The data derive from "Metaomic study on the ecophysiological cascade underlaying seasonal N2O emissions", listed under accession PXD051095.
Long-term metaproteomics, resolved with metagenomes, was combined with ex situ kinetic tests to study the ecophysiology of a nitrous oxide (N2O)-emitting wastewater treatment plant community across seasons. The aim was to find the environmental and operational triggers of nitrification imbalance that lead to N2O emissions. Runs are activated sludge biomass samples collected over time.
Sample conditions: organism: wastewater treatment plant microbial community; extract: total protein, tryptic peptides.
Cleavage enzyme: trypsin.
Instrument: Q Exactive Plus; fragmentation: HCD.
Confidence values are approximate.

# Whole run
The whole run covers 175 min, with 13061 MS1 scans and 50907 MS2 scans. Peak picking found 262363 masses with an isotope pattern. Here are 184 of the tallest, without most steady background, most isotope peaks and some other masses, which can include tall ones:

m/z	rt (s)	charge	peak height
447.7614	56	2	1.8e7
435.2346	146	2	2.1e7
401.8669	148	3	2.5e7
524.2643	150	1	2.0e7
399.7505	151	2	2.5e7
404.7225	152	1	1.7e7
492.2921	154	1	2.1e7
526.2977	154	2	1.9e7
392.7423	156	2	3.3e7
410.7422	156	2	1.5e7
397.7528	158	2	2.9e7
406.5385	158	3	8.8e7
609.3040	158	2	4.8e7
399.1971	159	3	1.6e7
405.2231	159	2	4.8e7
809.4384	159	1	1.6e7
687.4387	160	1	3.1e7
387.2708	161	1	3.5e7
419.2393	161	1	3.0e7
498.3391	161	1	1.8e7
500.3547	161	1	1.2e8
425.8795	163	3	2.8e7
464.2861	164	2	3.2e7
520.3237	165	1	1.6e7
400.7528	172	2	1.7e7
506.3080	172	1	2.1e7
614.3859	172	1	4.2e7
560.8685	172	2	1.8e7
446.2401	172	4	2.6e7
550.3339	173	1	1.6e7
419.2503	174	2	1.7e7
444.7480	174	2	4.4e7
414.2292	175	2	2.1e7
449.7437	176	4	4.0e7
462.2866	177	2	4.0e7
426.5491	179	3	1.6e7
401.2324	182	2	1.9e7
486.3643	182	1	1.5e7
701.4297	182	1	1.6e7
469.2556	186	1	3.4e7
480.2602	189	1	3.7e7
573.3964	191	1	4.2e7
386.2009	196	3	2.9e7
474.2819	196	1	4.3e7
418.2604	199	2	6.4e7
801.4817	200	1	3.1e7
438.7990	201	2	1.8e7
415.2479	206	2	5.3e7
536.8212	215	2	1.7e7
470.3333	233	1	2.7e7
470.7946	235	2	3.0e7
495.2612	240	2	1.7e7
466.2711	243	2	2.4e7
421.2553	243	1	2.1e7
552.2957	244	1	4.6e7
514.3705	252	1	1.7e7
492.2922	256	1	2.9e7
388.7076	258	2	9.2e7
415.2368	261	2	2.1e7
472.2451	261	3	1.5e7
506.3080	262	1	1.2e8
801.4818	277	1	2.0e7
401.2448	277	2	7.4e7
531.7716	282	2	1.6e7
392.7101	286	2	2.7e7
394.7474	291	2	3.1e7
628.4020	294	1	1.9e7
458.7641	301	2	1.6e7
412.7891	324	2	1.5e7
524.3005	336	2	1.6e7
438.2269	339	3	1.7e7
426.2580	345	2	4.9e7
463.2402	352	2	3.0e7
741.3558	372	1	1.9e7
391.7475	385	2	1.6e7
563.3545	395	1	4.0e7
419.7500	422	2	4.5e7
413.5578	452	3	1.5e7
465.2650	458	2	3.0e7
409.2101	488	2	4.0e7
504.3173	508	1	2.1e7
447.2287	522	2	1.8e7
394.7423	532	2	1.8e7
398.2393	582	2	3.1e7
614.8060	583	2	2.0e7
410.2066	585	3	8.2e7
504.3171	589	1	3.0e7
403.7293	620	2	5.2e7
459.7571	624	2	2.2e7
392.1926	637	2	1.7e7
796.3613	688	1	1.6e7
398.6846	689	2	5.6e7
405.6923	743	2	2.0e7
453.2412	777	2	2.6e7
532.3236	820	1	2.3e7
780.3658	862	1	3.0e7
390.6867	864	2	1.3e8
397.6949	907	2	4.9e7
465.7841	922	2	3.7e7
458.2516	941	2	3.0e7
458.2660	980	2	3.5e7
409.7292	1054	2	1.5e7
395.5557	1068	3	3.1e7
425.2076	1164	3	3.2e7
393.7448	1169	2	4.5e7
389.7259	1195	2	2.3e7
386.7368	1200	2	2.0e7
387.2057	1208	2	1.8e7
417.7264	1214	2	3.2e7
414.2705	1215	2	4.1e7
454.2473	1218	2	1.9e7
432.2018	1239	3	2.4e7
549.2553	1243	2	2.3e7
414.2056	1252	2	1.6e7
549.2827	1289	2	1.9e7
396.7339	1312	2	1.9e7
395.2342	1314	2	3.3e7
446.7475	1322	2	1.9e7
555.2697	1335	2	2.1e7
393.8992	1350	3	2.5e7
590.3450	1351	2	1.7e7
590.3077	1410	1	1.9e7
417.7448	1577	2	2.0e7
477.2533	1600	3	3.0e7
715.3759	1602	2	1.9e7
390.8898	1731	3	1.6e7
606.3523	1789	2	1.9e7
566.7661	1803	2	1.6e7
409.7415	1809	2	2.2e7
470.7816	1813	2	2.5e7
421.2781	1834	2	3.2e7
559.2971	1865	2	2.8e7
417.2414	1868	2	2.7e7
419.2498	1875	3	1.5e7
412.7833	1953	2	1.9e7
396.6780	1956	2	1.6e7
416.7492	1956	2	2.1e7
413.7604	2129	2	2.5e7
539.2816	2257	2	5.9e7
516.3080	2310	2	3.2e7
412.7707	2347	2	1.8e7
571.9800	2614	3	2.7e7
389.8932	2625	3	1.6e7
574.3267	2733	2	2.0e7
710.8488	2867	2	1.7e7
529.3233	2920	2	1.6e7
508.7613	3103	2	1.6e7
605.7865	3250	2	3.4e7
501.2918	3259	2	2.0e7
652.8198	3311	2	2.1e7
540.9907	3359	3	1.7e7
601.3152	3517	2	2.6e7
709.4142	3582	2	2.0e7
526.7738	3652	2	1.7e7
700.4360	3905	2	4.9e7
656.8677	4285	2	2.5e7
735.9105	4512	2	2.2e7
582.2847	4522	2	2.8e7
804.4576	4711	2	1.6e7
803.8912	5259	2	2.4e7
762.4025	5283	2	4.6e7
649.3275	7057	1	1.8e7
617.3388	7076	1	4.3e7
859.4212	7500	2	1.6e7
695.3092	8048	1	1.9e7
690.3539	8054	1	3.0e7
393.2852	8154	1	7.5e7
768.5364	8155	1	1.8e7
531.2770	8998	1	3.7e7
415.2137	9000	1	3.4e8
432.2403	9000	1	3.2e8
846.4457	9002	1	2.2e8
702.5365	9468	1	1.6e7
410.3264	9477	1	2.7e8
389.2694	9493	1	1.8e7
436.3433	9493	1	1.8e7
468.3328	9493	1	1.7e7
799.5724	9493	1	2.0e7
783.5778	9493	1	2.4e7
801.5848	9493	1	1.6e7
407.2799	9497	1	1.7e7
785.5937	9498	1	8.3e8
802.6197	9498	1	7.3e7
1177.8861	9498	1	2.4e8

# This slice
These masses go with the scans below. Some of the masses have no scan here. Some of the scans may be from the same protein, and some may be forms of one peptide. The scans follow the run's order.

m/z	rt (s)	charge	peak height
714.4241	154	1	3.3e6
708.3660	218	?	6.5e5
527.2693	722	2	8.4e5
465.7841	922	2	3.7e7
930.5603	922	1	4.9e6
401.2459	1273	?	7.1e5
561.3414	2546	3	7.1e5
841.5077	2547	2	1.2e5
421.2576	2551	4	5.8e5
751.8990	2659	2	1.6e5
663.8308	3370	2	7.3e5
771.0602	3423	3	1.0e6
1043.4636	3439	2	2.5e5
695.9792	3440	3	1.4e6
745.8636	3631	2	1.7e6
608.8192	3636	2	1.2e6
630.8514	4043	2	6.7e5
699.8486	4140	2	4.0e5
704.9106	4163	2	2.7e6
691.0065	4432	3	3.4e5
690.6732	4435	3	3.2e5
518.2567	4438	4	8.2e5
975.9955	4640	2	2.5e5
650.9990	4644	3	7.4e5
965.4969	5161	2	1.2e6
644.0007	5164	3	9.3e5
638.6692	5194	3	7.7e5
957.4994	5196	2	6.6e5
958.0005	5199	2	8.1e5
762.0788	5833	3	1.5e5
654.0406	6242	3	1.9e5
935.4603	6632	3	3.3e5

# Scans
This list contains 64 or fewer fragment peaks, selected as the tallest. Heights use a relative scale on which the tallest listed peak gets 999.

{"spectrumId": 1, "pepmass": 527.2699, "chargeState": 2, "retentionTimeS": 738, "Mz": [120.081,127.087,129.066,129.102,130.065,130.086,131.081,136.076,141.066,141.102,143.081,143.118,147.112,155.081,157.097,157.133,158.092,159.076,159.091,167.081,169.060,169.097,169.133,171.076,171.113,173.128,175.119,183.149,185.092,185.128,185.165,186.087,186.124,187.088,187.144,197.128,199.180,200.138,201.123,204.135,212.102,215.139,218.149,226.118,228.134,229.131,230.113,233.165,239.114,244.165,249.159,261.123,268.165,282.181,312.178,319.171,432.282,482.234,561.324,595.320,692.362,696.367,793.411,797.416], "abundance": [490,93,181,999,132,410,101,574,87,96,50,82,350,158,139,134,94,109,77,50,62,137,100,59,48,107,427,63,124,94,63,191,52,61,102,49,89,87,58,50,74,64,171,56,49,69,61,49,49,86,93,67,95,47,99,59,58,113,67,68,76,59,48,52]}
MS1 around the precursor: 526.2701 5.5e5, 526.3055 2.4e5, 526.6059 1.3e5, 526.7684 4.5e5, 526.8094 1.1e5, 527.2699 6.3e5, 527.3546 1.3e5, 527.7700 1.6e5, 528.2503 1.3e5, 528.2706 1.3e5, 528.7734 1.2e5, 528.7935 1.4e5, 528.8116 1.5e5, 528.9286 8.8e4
Annotated peaks:
  129.102 y_1-H2O
  130.086 y_1-NH3
  131.081 a_2
  141.066 b_2-H2O
  147.112 y_1
  159.076 b_2
  200.138 y_2-H2O
  201.123 y_2-NH3
  218.149 y_2
  432.282 y_4
  561.324 y_5
  692.362 y_6
  793.411 y_7
Best hit: ASTTMETLAK at M+1 (confidence 0.99)

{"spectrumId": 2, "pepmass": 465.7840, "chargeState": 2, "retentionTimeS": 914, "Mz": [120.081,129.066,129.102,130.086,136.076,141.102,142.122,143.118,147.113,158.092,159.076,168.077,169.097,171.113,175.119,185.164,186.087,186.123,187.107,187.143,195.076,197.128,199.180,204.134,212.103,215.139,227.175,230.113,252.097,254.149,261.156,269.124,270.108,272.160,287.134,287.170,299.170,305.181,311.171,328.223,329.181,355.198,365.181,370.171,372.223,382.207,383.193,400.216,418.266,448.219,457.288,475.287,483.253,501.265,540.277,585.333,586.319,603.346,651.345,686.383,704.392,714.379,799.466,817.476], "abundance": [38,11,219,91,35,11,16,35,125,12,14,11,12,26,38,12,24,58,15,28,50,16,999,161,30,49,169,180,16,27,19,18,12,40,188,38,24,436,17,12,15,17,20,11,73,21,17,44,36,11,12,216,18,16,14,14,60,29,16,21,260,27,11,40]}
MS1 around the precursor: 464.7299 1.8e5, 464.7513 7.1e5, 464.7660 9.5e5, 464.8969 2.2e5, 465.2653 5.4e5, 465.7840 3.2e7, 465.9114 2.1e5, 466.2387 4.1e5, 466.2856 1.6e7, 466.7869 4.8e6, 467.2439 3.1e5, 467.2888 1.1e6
Annotated peaks:
  129.102 y_1-H2O
  130.086 y_1-NH3
  143.118 int. GI-CO
  147.113 y_1
  158.092 int. QG-CO
  159.076 int. TG
  171.113 int. GI
  186.087 int. QG
  186.123 y_2-H2O
  187.107 y_2-NH3
  187.143 int. IT-CO
  197.128 int. IT-H2O
  199.180 a_2
  204.134 y_2
  212.103 int. TQ-H2O
  215.139 int. IT
  227.175 b_2
  230.113 int. TQ
  254.149 int. GIT-H2O
  269.124 int. TQG-H2O
  272.160 int. GIT
  287.134 int. TQG
  287.170 y_3-H2O
  299.170 int. QGI
  305.181 y_3
  328.223 b_3
  329.181 int. GITG
  400.216 int. ITQG
  418.266 y_4
  475.287 y_5
  585.333 y_6-H2O
  586.319 y_6-NH3
  603.346 y_6
  686.383 y_7-H2O
  704.392 y_7
  799.466 y_8-H2O
  817.476 y_8
Best hit: IITQGITGK (confidence 0.99)

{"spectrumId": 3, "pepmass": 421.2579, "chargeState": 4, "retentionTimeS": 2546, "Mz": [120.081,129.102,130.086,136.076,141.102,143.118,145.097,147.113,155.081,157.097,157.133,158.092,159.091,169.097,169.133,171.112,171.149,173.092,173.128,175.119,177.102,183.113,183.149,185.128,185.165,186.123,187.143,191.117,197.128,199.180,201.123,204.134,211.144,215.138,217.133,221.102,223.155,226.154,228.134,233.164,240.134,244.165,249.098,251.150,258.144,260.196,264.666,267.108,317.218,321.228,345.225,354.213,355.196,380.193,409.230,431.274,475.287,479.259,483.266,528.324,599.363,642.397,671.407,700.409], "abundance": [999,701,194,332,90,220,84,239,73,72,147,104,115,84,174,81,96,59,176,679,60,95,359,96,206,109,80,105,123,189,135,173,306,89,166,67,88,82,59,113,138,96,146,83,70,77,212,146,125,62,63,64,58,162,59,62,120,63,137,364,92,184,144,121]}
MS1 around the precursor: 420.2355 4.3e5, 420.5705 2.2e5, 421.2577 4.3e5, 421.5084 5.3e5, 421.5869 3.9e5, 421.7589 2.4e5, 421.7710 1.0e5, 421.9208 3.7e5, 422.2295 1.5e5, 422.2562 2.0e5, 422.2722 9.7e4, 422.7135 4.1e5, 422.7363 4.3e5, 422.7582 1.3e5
Annotated peaks:
  120.081 immonium F
  158.092 y_1-NH3
  175.119 y_1
  211.144 b_4-NH3++
  226.154 b_2
  228.134 int. AGV
  240.134 int. APA
  258.144 int. GVT
  264.666 y_5++
  321.228 b_3-H2O
  354.213 int. PAGK
  431.274 y_4
  528.324 y_5
  599.363 y_6
  642.397 b_6
  700.409 y_7
Best hit: KPIVGFIAGVTAPAGKR (confidence 0.90)

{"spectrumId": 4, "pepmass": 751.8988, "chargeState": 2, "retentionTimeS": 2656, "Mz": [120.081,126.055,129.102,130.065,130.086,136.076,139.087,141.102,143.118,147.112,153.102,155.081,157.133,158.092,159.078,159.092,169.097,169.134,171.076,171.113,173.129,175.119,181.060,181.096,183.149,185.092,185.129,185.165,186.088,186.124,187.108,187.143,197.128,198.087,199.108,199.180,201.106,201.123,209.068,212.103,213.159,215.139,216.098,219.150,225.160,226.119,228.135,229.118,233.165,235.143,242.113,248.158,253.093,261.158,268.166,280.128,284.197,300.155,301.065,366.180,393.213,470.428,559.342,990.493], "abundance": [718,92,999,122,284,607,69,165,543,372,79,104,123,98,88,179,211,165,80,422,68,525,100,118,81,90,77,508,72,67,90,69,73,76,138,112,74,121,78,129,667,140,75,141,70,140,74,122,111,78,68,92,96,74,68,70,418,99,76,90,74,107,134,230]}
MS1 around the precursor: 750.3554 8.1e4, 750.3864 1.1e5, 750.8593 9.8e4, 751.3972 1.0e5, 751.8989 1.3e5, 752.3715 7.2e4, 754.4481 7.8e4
Annotated peaks:
  129.102 y_1-H2O
  130.086 y_1-NH3
  147.112 y_1
  185.165 a_2
  213.159 b_2
  248.158 y_2
  284.197 b_3
  300.155 int. AVE
  559.342 y_5
  990.493 y_9
Best hit: LVAVEPSSC[+57.0215]PTLTK at M+1 (confidence 0.75)

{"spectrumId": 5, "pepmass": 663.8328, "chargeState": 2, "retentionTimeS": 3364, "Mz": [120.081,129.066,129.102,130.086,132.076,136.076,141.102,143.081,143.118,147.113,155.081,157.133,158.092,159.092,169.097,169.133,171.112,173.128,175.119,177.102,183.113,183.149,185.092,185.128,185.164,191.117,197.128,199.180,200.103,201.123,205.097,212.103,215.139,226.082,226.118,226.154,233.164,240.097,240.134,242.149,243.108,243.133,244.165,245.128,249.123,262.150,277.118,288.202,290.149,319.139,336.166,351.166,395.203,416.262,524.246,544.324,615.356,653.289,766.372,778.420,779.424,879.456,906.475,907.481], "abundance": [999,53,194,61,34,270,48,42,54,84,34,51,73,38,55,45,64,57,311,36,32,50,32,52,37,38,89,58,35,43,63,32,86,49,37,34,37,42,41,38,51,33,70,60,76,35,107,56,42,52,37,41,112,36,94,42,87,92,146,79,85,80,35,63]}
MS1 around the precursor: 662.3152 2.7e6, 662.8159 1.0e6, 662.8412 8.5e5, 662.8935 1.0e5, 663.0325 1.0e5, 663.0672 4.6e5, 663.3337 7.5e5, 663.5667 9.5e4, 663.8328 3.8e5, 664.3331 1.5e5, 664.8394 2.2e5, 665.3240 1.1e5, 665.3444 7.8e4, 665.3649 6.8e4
Annotated peaks:
  120.081 immonium F
  136.076 immonium Y
  158.092 y_1-NH3
  175.119 y_1
  177.102 a_2
  205.097 b_2
  215.139 int. IE-CO
  242.149 int. QL
  243.108 int. NQ
  243.133 int. IE
  319.139 b_3
  395.203 y_3
  524.246 y_4
  653.289 y_5
  766.372 y_6
  879.456 y_7
Best hit: FGNQLIEEGYR at M+1 (confidence 0.50); else FGNQLLEEGYR at M+1 (confidence 0.50)

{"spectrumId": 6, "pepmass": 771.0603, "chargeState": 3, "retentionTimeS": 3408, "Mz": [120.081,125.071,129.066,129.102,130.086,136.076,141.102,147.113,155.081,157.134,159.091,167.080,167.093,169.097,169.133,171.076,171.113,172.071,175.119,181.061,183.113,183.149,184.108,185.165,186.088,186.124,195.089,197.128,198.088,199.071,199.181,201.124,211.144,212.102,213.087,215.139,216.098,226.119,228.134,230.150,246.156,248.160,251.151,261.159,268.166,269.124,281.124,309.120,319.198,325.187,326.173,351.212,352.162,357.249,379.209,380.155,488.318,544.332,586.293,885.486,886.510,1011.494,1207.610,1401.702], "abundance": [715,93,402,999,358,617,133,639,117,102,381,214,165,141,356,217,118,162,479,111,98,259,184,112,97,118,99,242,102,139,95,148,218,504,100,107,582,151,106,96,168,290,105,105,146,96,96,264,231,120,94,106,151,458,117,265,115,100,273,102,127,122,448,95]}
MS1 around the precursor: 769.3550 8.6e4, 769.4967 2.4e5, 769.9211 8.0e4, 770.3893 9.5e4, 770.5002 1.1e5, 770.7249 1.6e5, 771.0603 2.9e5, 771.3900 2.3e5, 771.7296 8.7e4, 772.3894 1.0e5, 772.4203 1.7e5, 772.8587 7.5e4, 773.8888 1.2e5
Annotated peaks:
  120.081 immonium F
  129.102 y_1-H2O
  130.086 y_1-NH3
  147.113 y_1
  186.088 int. GGA
  198.088 b_2-H2O
  199.071 b_2-NH3
  216.098 b_2
  230.150 y_2-H2O
  248.160 y_2
  269.124 int. PNG
  319.198 y_3
  379.209 int. ALGH
  1011.494 y_10
  1207.610 y_12
  1401.702 y_14
Best hit: TNPNGGAIALGHPVGC[+57.0215]SGAFIATK at M+1 (confidence 0.80); else TNPN[+0.9840]GGAIALGHPVGC[+57.0215]SGAFIATK (confidence 0.10)

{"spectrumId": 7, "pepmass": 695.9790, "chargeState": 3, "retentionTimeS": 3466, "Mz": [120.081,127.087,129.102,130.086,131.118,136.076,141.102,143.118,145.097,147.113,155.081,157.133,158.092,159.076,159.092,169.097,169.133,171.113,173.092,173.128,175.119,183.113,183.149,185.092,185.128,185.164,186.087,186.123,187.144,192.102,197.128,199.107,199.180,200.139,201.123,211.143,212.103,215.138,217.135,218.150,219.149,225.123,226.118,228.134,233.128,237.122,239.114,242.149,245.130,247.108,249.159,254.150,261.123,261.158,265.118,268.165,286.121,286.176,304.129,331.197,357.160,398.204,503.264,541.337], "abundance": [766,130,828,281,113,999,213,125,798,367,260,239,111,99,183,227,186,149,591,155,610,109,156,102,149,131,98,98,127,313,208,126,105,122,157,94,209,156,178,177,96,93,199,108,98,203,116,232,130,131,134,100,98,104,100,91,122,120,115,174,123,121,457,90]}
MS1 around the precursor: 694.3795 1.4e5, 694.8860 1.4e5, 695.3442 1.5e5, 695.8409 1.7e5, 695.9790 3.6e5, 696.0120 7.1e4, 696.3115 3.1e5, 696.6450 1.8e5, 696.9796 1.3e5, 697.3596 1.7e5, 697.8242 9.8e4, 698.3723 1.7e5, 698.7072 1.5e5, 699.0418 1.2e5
Annotated peaks:
  129.102 y_1-H2O
  130.086 y_1-NH3
  136.076 immonium Y
  145.097 a_2
  147.113 y_1
  155.081 b_2-H2O
  173.092 b_2
  200.139 y_2-H2O
  201.123 y_2-NH3
  218.150 y_2
  242.149 int. IAG
  268.165 b_3-H2O
  286.121 int. PGM
  286.176 b_3
  357.160 int. PGMA
  503.264 y_5
Best hit: TAIAGETHEYTDMYPGMAK (confidence 0.90)

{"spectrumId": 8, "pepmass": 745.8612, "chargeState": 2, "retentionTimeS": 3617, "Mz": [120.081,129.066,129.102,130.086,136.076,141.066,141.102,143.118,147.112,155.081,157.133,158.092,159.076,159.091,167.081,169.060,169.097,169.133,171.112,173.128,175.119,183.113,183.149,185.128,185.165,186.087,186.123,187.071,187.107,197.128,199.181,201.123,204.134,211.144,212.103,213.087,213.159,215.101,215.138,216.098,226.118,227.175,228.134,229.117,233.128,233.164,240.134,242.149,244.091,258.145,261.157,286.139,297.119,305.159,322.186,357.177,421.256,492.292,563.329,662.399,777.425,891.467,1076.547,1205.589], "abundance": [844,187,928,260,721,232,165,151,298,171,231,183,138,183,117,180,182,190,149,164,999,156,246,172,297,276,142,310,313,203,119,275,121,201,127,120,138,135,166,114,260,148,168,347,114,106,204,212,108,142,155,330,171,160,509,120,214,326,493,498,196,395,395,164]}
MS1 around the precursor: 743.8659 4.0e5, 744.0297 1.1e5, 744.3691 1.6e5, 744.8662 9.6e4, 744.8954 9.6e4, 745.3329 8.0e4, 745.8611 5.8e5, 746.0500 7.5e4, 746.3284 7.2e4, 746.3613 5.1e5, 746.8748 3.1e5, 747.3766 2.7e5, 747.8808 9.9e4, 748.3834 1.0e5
Annotated peaks:
  120.081 immonium F
  158.092 y_1-NH3
  159.076 a_2
  169.060 b_2-H2O
  175.119 y_1
  187.071 b_2
  242.149 int. VAA
  258.145 a_3
  286.139 b_3
  305.159 y_2-NH3
  322.186 y_2
  357.177 int. DVAA
  421.256 y_3
  492.292 y_4
  563.329 y_5
  662.399 y_6
  777.425 y_7
  891.467 y_8
  1076.547 y_10
  1205.589 y_11
Best hit: ADVEGQNDVAAVFR (confidence 0.99)

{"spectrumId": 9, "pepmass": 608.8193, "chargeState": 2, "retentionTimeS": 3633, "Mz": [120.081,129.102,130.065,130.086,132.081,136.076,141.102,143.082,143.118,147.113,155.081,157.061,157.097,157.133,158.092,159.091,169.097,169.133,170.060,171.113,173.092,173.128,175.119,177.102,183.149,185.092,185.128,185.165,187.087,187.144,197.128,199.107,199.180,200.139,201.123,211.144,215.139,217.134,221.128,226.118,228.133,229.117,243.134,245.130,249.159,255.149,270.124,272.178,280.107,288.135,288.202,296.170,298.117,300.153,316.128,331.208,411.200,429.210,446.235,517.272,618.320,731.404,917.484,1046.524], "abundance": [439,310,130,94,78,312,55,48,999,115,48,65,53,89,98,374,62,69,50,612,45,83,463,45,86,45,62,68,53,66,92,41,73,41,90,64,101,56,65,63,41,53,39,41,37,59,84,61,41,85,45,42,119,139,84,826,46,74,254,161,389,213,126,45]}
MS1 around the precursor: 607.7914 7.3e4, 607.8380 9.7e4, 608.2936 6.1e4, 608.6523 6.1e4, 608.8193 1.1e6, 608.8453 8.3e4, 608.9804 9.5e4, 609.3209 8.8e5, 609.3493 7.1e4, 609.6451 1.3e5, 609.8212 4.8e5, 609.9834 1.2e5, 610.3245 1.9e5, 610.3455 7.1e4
Annotated peaks:
  129.102 int. GV-CO
  143.118 a_2
  155.081 int. TA-H2O
  157.097 int. GV
  158.092 y_1-NH3
  159.091 immonium W
  171.113 b_2
  173.092 int. TA
  175.119 y_1
  187.144 int. LT-CO
  197.128 int. LT-H2O
  201.123 int. VE-CO
  215.139 int. LT
  229.117 int. VE
  288.135 int. EW-CO
  298.117 int. EW-H2O
  300.153 b_3
  316.128 int. EW
  331.208 y_3
  429.210 y_4-NH3
  446.235 y_4
  517.272 y_5
  618.320 y_6
  731.404 y_7
  917.484 y_8
  1046.524 y_9
Best hit: AVEWLTAN[+0.9840]GVR (confidence 0.99)

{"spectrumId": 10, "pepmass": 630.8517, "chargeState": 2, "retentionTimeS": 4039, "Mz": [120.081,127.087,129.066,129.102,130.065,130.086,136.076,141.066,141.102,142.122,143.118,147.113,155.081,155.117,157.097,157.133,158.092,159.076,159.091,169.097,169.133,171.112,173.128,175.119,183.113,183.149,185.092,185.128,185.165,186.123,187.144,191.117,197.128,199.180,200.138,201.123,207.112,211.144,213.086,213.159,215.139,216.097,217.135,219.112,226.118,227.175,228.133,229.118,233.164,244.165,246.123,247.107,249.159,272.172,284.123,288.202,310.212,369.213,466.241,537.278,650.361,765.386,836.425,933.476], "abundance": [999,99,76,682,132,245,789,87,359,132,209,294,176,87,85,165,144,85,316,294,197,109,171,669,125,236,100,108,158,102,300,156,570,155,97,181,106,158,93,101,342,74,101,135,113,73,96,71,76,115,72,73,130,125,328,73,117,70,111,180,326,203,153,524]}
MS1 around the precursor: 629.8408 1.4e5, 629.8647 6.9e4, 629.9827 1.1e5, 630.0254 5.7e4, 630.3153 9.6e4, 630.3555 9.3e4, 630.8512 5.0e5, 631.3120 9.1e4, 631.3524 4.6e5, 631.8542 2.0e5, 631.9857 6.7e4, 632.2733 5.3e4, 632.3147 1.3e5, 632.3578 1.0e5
Annotated peaks:
  136.076 immonium Y
  158.092 y_1-NH3
  175.119 y_1
  187.144 a_2
  197.128 b_2-H2O
  215.139 b_2
  284.123 int. PAD
  310.212 b_3-H2O
  466.241 y_4
  537.278 y_5
  650.361 y_6
  765.386 y_7
  836.425 y_8
  933.476 y_9
Best hit: LTIPADLAYGAR (confidence 0.99)

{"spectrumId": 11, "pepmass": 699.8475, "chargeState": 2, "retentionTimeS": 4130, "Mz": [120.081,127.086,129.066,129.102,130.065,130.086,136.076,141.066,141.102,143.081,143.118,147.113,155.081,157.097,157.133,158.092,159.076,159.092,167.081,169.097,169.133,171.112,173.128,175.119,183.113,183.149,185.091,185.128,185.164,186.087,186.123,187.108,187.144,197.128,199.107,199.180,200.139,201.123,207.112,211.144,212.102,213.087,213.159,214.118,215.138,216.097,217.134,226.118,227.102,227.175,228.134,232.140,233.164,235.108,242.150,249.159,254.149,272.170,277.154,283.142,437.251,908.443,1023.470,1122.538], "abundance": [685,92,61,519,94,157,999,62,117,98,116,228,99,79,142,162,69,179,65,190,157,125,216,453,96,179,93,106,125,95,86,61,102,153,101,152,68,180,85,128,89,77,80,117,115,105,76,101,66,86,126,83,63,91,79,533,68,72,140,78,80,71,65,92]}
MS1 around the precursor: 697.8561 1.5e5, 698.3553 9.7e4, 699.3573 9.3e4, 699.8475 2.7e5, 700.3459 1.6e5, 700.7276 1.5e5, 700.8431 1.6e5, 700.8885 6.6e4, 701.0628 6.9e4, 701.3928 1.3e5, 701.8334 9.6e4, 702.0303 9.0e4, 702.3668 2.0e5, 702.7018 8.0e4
Annotated peaks:
  136.076 immonium Y
  158.092 y_1-NH3
  175.119 y_1
  249.159 a_2
  277.154 b_2
  437.251 y_3
  908.443 y_7
  1023.470 y_8
  1122.538 y_9
Best hit: YLVDEVQDVYR (confidence 0.99)

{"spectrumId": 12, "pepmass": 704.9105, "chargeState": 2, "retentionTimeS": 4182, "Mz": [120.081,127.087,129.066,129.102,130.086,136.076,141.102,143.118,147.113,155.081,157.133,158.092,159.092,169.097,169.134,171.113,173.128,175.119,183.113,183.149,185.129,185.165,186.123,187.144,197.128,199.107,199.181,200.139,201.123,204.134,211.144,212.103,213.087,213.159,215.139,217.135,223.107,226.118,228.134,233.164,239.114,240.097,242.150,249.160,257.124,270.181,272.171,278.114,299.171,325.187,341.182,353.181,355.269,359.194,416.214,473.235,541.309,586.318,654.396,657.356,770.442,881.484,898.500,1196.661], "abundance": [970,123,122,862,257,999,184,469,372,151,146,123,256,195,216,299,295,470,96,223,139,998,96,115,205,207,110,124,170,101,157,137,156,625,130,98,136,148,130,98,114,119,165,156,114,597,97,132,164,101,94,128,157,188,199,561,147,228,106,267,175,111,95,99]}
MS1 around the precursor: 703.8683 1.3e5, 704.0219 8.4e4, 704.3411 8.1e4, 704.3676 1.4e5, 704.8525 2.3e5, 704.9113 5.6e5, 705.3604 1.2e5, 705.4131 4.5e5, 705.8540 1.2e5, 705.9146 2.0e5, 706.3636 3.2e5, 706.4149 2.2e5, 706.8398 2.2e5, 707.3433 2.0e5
Annotated peaks:
  129.102 y_1-H2O
  130.086 y_1-NH3
  147.113 y_1
  185.165 a_2
  212.103 int. GGP
  213.159 b_2
  228.134 int. IGG
  242.150 int. AIG
  270.181 b_3
  299.171 int. GIQ
  325.187 int. IGGP
  341.182 y_3-H2O
  359.194 y_3
  416.214 y_4
  473.235 y_5
  586.318 y_6
  657.356 y_7
  770.442 y_8
  898.500 y_9
  1196.661 y_12
Best hit: VLGIQQIAIGGPDK (confidence 0.99)

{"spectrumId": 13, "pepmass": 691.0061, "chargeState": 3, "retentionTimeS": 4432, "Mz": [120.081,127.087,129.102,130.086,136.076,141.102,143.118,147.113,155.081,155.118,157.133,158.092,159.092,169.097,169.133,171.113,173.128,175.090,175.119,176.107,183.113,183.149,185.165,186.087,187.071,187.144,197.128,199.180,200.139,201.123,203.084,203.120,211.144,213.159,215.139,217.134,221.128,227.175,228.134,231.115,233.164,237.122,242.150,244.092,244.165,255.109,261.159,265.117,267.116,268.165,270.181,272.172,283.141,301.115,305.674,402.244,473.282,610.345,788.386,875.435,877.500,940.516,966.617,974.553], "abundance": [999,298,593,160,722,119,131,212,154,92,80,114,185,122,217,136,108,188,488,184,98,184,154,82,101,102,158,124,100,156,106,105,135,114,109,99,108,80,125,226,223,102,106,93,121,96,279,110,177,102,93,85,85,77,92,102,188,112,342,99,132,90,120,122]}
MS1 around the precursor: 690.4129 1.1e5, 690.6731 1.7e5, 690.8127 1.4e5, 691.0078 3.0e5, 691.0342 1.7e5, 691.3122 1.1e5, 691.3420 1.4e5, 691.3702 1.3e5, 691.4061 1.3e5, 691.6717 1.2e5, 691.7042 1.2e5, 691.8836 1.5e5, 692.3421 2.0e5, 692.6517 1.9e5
Annotated peaks:
  120.081 immonium F
  136.076 immonium Y
  158.092 y_1-NH3
  175.119 y_1
  186.087 int. AGG
  228.134 int. GGL
  267.116 a_2
  268.165 int. PGI
  305.674 y_6++
  402.244 y_4
  473.282 y_5
  610.345 y_6
  877.500 y_9
  974.553 y_10
Best hit: MYTLGHDFMPPGIHAGGLR at M+1 (confidence 0.85)

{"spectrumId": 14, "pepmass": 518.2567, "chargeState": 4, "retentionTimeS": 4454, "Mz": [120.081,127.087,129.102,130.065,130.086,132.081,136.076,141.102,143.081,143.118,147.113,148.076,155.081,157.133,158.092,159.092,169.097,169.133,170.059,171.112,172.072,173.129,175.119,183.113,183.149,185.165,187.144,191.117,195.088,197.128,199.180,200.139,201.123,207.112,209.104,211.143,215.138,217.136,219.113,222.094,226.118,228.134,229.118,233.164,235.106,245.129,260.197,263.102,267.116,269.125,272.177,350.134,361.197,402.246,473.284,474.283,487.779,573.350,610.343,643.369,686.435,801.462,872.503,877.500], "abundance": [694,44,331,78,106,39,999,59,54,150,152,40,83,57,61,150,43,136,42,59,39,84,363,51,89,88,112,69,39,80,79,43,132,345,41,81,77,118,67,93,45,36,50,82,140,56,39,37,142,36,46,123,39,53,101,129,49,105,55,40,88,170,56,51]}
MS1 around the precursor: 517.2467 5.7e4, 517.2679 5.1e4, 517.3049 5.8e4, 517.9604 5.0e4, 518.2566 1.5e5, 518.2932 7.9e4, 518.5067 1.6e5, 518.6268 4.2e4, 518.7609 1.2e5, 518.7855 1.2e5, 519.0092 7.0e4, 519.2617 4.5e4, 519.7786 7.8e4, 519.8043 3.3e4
Annotated peaks:
  120.081 immonium F
  136.076 immonium Y
  158.092 y_1-NH3
  175.119 y_1
  228.134 int. GGL
  267.116 a_2
  402.246 y_4
  473.284 y_5
  487.779 y_10++
  610.343 y_6
  877.500 y_9
Best hit: MYTLGHDFMPPGIHAGGLR (confidence 0.90)

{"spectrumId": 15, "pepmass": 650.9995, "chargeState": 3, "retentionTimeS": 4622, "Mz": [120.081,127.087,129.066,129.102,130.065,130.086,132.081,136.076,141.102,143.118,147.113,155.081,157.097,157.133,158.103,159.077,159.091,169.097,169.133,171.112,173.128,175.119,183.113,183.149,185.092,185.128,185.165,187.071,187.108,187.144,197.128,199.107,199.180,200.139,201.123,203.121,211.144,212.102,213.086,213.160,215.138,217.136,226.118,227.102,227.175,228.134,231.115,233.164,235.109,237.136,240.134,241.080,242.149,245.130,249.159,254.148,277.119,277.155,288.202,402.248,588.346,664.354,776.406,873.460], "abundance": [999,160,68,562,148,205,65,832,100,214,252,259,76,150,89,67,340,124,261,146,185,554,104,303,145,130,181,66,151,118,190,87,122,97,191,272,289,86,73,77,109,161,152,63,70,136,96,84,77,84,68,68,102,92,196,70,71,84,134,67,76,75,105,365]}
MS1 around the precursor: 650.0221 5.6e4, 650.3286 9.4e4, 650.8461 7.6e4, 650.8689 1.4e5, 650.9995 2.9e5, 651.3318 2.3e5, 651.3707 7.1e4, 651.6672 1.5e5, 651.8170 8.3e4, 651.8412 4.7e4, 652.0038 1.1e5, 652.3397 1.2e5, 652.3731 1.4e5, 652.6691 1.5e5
Annotated peaks:
  159.091 immonium W
  175.119 y_1
  237.136 b_2
  288.202 y_2
  402.248 y_4
  588.346 y_6
  664.354 b_6
  776.406 y_8
  873.460 y_9
Best hit: HVIAGWEEGVPGMSVGGIR (confidence 0.90)

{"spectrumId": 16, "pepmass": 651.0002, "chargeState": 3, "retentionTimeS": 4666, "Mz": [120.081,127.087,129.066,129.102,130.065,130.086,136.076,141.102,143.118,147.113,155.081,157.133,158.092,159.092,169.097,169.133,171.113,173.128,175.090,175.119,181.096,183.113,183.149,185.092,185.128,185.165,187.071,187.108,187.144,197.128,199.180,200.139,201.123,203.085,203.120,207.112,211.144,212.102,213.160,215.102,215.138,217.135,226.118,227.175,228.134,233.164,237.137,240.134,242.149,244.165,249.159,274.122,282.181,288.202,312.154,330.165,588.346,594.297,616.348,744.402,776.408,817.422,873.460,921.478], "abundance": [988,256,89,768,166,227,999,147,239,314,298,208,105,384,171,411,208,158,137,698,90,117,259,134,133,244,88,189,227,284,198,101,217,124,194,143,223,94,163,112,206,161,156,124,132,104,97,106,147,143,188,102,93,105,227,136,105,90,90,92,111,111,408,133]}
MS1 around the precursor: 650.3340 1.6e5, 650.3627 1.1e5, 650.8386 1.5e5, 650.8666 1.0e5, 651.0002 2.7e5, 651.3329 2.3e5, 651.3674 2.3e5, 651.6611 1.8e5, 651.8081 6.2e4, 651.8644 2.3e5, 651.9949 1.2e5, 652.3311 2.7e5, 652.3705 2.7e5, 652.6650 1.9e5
Same precursor as scan 15. Shared peaks include scan 15's b_2, y_1, y_2, y_6, y_8 and y_9.
Annotated peaks:
  158.092 y_1-NH3
  159.092 immonium W
  175.119 y_1
  237.137 b_2
  288.202 y_2
  588.346 y_6
  776.408 y_8
  873.460 y_9
Best hit: HVIAGWEEGVPGMSVGGIR (confidence 0.90)

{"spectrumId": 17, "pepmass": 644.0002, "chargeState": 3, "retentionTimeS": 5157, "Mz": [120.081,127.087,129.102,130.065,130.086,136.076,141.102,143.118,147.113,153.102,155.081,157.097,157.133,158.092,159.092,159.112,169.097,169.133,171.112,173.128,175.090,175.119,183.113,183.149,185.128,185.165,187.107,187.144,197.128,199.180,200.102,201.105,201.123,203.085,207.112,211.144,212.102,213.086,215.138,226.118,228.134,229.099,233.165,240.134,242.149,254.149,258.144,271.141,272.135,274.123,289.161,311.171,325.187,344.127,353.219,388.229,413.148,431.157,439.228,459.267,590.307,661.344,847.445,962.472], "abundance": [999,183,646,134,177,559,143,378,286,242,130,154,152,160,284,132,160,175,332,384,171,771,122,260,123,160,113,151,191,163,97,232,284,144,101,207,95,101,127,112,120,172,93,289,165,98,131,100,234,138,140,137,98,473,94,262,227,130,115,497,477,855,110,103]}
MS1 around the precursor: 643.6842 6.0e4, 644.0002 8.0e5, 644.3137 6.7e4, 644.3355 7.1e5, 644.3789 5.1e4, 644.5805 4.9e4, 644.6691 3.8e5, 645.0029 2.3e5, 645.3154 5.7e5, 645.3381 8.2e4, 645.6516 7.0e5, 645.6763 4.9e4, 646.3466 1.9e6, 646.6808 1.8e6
Annotated peaks:
  143.118 a_2
  153.102 b_2-H2O
  158.092 y_1-NH3
  171.112 b_2
  175.119 y_1
  240.134 int. SVA-H2O
  242.149 b_3
  258.144 int. SVA
  272.135 y_2-NH3
  274.123 int. AMA
  289.161 y_2
  388.229 y_3
  459.267 y_4
  590.307 y_5
  661.344 y_6
  847.445 y_8
  962.472 y_9
Best hit: VAAIQAGLPM[+15.9949]DSVAMAVNR (confidence 0.98)

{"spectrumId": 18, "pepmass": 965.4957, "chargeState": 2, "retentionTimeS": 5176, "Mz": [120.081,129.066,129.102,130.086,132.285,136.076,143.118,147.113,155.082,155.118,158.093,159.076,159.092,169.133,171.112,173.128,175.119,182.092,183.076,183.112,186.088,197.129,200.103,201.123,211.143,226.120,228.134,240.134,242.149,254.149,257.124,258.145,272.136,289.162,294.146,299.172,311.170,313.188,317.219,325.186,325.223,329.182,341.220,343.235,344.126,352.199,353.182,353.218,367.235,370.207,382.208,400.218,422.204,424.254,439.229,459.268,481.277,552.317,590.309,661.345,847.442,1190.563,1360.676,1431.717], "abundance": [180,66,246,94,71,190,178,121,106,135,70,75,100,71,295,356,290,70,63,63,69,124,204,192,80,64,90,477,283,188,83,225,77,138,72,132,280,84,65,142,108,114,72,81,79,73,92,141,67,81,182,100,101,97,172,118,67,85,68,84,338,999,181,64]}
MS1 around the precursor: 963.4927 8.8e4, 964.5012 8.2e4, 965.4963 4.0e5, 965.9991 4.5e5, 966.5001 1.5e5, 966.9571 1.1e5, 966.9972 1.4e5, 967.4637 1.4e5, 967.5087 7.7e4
Same neutral mass as scan 17, in a different charge state and at about the same time. Recurring here: scan 17's b_2, b_3, y_1, y_2, y_4, y_5, y_6 and y_8.
Annotated peaks:
  143.118 a_2
  158.093 y_1-NH3
  171.112 b_2
  175.119 y_1
  240.134 int. SVA-H2O
  242.149 b_3
  257.124 int. QAG
  258.145 int. SVA
  272.136 y_2-NH3
  289.162 y_2
  313.188 int. AIQ
  370.207 int. IQAG
  459.268 y_4
  590.309 y_5
  661.345 y_6
  847.442 y_8
Best hit: VAAIQAGLPM[+15.9949]DSVAMAVNR (confidence 0.80)

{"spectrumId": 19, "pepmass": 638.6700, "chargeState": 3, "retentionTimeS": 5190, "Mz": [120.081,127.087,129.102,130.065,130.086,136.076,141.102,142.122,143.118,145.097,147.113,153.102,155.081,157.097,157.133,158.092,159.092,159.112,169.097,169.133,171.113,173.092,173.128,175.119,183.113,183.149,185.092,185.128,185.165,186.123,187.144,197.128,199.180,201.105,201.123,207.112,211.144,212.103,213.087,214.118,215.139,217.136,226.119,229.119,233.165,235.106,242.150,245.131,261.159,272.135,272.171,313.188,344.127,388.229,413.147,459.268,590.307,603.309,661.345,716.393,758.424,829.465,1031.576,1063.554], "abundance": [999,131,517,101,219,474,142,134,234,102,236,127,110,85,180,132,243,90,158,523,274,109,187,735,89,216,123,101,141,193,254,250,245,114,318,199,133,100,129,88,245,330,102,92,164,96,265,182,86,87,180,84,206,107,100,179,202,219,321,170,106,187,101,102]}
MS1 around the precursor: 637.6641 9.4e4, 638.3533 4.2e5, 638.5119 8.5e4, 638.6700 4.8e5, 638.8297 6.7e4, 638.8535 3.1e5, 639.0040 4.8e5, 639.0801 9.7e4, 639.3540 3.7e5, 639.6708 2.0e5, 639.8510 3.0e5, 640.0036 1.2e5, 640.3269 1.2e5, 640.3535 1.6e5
Compared with scan 17, the neutral mass is about 15.99 Da lighter. Shared peaks include scan 17's b_2, b_3, y_1, y_3, y_4, y_5 and y_6.
Annotated peaks:
  143.118 a_2
  153.102 b_2-H2O
  158.092 y_1-NH3
  171.113 b_2
  175.119 y_1
  242.150 b_3
  272.135 y_2-NH3
  313.188 int. AIQ
  344.127 int. PMD
  388.229 y_3
  459.268 y_4
  590.307 y_5
  661.345 y_6
Best hit: VAAIQAGLPMDSVAMAVNR (confidence 0.90)

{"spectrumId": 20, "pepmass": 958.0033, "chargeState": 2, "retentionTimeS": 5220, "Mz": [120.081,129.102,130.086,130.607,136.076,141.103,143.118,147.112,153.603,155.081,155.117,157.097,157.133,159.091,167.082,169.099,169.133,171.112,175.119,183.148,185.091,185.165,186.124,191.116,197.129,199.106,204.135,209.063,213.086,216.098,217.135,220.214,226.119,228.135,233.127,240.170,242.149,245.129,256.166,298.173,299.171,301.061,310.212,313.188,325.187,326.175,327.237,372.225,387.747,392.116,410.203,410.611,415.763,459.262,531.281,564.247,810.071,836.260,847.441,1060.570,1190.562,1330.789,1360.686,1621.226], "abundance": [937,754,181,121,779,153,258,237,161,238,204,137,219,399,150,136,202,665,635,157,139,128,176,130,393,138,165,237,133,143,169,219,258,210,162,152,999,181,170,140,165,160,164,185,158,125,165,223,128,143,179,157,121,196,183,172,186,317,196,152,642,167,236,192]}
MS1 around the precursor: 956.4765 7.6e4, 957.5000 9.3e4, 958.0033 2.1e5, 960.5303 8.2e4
Annotated peaks:
  143.118 a_2
  171.112 b_2
  175.119 y_1
  242.149 b_3
  256.166 int. AAI
  313.188 int. AIQ
  459.262 y_4
  847.441 y_8
  1190.562 y_11
Best hit: VAAIQAGLPMDSVAMAVNR at M+1 (confidence 0.70)

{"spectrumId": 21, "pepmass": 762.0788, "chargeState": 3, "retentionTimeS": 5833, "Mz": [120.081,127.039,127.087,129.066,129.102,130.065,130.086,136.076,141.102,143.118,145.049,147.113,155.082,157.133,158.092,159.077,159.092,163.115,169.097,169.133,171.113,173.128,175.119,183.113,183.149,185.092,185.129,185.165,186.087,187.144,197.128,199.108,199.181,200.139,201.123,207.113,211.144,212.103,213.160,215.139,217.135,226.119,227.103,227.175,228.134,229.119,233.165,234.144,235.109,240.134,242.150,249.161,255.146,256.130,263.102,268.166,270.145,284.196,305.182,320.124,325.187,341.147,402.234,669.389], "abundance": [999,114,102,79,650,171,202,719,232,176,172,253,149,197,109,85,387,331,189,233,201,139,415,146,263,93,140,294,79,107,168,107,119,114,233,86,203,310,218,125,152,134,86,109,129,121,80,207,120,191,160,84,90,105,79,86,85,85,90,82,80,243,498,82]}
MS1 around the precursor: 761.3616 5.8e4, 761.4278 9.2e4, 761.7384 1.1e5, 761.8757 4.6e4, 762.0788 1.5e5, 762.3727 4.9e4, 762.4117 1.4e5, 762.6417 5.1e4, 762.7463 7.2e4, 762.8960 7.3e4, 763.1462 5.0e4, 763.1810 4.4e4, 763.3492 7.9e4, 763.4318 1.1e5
Annotated peaks:
  129.102 y_1-H2O
  130.086 y_1-NH3
  136.076 immonium Y
  147.113 y_1
  185.165 a_2
  213.160 b_2
  228.134 int. VAG
  234.144 y_2
  242.150 int. AVA
  249.161 y_5-H2O++
  256.130 int. PAS
  268.166 int. GPI
  284.196 b_3
  305.182 y_3
  325.187 int. AGVP
  341.147 int. PNE
  402.234 y_4
  669.389 y_7
Best hit: LVAYAVAGVPNEIMGEGPIPASK at M+1 (confidence 0.60)

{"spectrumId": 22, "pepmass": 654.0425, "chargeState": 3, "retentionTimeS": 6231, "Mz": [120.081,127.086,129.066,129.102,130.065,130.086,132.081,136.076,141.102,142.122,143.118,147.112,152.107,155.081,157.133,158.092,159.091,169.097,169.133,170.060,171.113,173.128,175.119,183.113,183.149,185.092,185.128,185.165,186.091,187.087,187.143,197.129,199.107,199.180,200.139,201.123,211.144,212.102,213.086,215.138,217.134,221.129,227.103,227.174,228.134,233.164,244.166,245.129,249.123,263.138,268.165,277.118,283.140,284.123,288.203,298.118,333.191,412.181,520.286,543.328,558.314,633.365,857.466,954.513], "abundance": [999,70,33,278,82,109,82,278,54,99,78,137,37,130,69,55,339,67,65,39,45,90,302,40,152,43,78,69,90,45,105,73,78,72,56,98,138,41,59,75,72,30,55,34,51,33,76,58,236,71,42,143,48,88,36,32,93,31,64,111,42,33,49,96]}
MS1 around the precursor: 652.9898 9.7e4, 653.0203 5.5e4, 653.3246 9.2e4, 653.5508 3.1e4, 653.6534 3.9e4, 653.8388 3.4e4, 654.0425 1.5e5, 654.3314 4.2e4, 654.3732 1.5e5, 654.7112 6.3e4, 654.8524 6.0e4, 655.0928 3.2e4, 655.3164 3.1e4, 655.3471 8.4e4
Annotated peaks:
  120.081 immonium F
  158.092 y_1-NH3
  169.133 a_2
  175.119 y_1
  197.129 b_2
  268.165 b_3
  283.140 int. PAN
  284.123 int. PGE
  412.181 int. PANE
  558.314 y_4
  857.466 y_7
  954.513 y_8
Best hit: VPANEIVGLLPGEIFVHR (confidence 0.25); else VPANEIVGLLPGELFVHR (confidence 0.25)

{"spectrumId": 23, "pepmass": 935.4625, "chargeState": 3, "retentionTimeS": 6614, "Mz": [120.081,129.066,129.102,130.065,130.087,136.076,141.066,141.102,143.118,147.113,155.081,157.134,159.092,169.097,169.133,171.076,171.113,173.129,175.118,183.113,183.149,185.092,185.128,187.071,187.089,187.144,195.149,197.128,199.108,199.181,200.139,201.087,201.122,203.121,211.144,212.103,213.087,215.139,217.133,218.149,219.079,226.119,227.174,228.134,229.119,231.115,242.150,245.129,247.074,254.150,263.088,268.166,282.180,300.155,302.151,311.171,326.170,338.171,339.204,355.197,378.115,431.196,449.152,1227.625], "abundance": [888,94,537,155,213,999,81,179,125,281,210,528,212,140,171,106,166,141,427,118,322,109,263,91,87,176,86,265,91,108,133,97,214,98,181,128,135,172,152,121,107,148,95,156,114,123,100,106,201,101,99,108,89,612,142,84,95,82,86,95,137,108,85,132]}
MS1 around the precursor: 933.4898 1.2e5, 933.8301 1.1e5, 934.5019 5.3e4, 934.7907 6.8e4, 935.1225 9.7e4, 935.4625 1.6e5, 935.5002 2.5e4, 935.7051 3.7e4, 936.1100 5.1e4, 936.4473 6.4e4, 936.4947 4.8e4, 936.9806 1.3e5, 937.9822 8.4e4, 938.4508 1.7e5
Annotated peaks:
  120.081 immonium F
  129.102 y_1-H2O
  130.087 y_1-NH3
  147.113 y_1
  157.134 a_2
  185.128 b_2
  200.139 y_2-H2O
  201.122 y_2-NH3
  218.149 y_2
  300.155 b_3
  302.151 int. MVA
  378.115 int. DMM
  431.196 b_4
  1227.625 y_12
Best hit: AIDMMVATLNDPFGVGHMGVTAENLAK at M+2 (confidence 0.60)

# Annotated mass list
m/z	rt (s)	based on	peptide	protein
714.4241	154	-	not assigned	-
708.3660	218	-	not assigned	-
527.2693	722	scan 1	ASTTMETLAK at M+1	a variant or close relative of Acetyl-CoA C-acyltransferase (A0ABX1TZ62)
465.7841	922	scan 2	IITQGITGK	sucD
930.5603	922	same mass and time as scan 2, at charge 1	IITQGITGK	sucD
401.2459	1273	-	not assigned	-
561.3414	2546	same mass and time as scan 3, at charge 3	KPIVGFIAGVTAPAGKR	sucD
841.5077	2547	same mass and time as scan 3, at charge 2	KPIVGFIAGVTAPAGKR	sucD
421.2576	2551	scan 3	KPIVGFIAGVTAPAGKR	sucD
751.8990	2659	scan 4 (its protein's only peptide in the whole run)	LVAVEPSSC[+57.0215]PTLTK at M+1 (uncertain)	Tryptophan synthase beta chain (A0A080M5R6), if the peptide is right (rests on one peptide)
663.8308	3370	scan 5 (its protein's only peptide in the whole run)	FGNQLIEEGYR at M+1 (I or L uncertain)	Biotin carboxylase (A0A6A7RR08) (rests on one peptide)
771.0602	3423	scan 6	TNPNGGAIALGHPVGC[+57.0215]SGAFIATK at M+1 (uncertain)	Acetyl-CoA C-acyltransferase (A0ABX1TZ62)
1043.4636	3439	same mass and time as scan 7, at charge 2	TAIAGETHEYTDMYPGMAK	Rubrerythrin (A0A0S3AFT3)
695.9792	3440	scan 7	TAIAGETHEYTDMYPGMAK	Rubrerythrin (A0A0S3AFT3)
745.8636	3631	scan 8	ADVEGQNDVAAVFR	Rubrerythrin (A0A0S3AFT3)
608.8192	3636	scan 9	AVEWLTAN[+0.9840]GVR	Methylmalonyl-CoA epimerase (A0A5S4ETN7)
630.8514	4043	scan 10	LTIPADLAYGAR	Peptidyl-prolyl cis-trans isomerase (A0A5S4ES03)
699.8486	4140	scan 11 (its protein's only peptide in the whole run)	YLVDEVQDVYR	rpoC (rests on one peptide)
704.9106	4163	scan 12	VLGIQQIAIGGPDK	Methylmalonyl-CoA epimerase (A0A5S4ETN7)
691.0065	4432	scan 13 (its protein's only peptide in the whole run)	MYTLGHDFMPPGIHAGGLR at M+1	Tryptophan synthase beta chain (A0A080M5R6) (rests on one peptide)
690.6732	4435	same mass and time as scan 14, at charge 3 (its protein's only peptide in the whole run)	MYTLGHDFMPPGIHAGGLR	Tryptophan synthase beta chain (A0A080M5R6) (rests on one peptide)
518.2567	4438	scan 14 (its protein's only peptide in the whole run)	MYTLGHDFMPPGIHAGGLR	Tryptophan synthase beta chain (A0A080M5R6) (rests on one peptide)
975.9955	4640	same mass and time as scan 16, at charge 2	HVIAGWEEGVPGMSVGGIR	Peptidyl-prolyl cis-trans isomerase (A0A5S4ES03)
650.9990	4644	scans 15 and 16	HVIAGWEEGVPGMSVGGIR	Peptidyl-prolyl cis-trans isomerase (A0A5S4ES03)
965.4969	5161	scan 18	VAAIQAGLPM[+15.9949]DSVAMAVNR (uncertain)	Acetyl-CoA C-acyltransferase (A0ABX1TZ62), if the peptide is right
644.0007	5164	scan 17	VAAIQAGLPM[+15.9949]DSVAMAVNR	Acetyl-CoA C-acyltransferase (A0ABX1TZ62)
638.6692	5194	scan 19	VAAIQAGLPMDSVAMAVNR	Acetyl-CoA C-acyltransferase (A0ABX1TZ62)
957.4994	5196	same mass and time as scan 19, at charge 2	VAAIQAGLPMDSVAMAVNR	Acetyl-CoA C-acyltransferase (A0ABX1TZ62)
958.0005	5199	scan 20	VAAIQAGLPMDSVAMAVNR at M+1 (uncertain)	Acetyl-CoA C-acyltransferase (A0ABX1TZ62), if the peptide is right
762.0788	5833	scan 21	LVAYAVAGVPNEIMGEGPIPASK at M+1 (uncertain)	Acetyl-CoA C-acyltransferase (A0ABX1TZ62), if the peptide is right
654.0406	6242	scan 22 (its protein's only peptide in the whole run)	VPANEIVGLLPGEIFVHR (only a guess)	Carbonic anhydrase 2 (A0A6A7RV09), if the peptide is right (rests on one peptide)
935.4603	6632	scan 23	AIDMMVATLNDPFGVGHMGVTAENLAK at M+2 (uncertain)	Acetyl-CoA C-acyltransferase (A0ABX1TZ62), if the peptide is right

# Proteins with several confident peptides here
- Scans 1, 6, 17 and 19: 3 peptides of Acetyl-CoA C-acyltransferase (E4Q23_14075, A0ABX1TZ62, Candidatus Accumulibacter) or of its close relatives. Scans 18, 20, 21 and 23 may belong here too.
- Scans 2 and 3: 2 peptides of Succinate--CoA ligase [ADP-forming] subunit alpha (sucD, A0A5S4EK26, Candidatus Accumulibacter). These scans cover residues 11-19 and 237-253 of its 297 residues.
- Scans 7 and 8: 2 peptides of Rubrerythrin (SAMN05216406_12316, A0A0S3AFT3, Nitrosomonas ureae). These scans cover residues 33-46 and 84-102 of its 139 residues.
- Scans 9 and 12: 2 peptides of Methylmalonyl-CoA epimerase (ACCUM_0685, A0A5S4ETN7, Candidatus Accumulibacter). These scans cover residues 8-21 and 95-105 of its 157 residues.
- Scans 10, 15 and 16: 2 peptides of Peptidyl-prolyl cis-trans isomerase (ACCUM_1807, A0A5S4ES03, Candidatus Accumulibacter). These scans cover residues 31-49 and 51-62 of its 84 residues.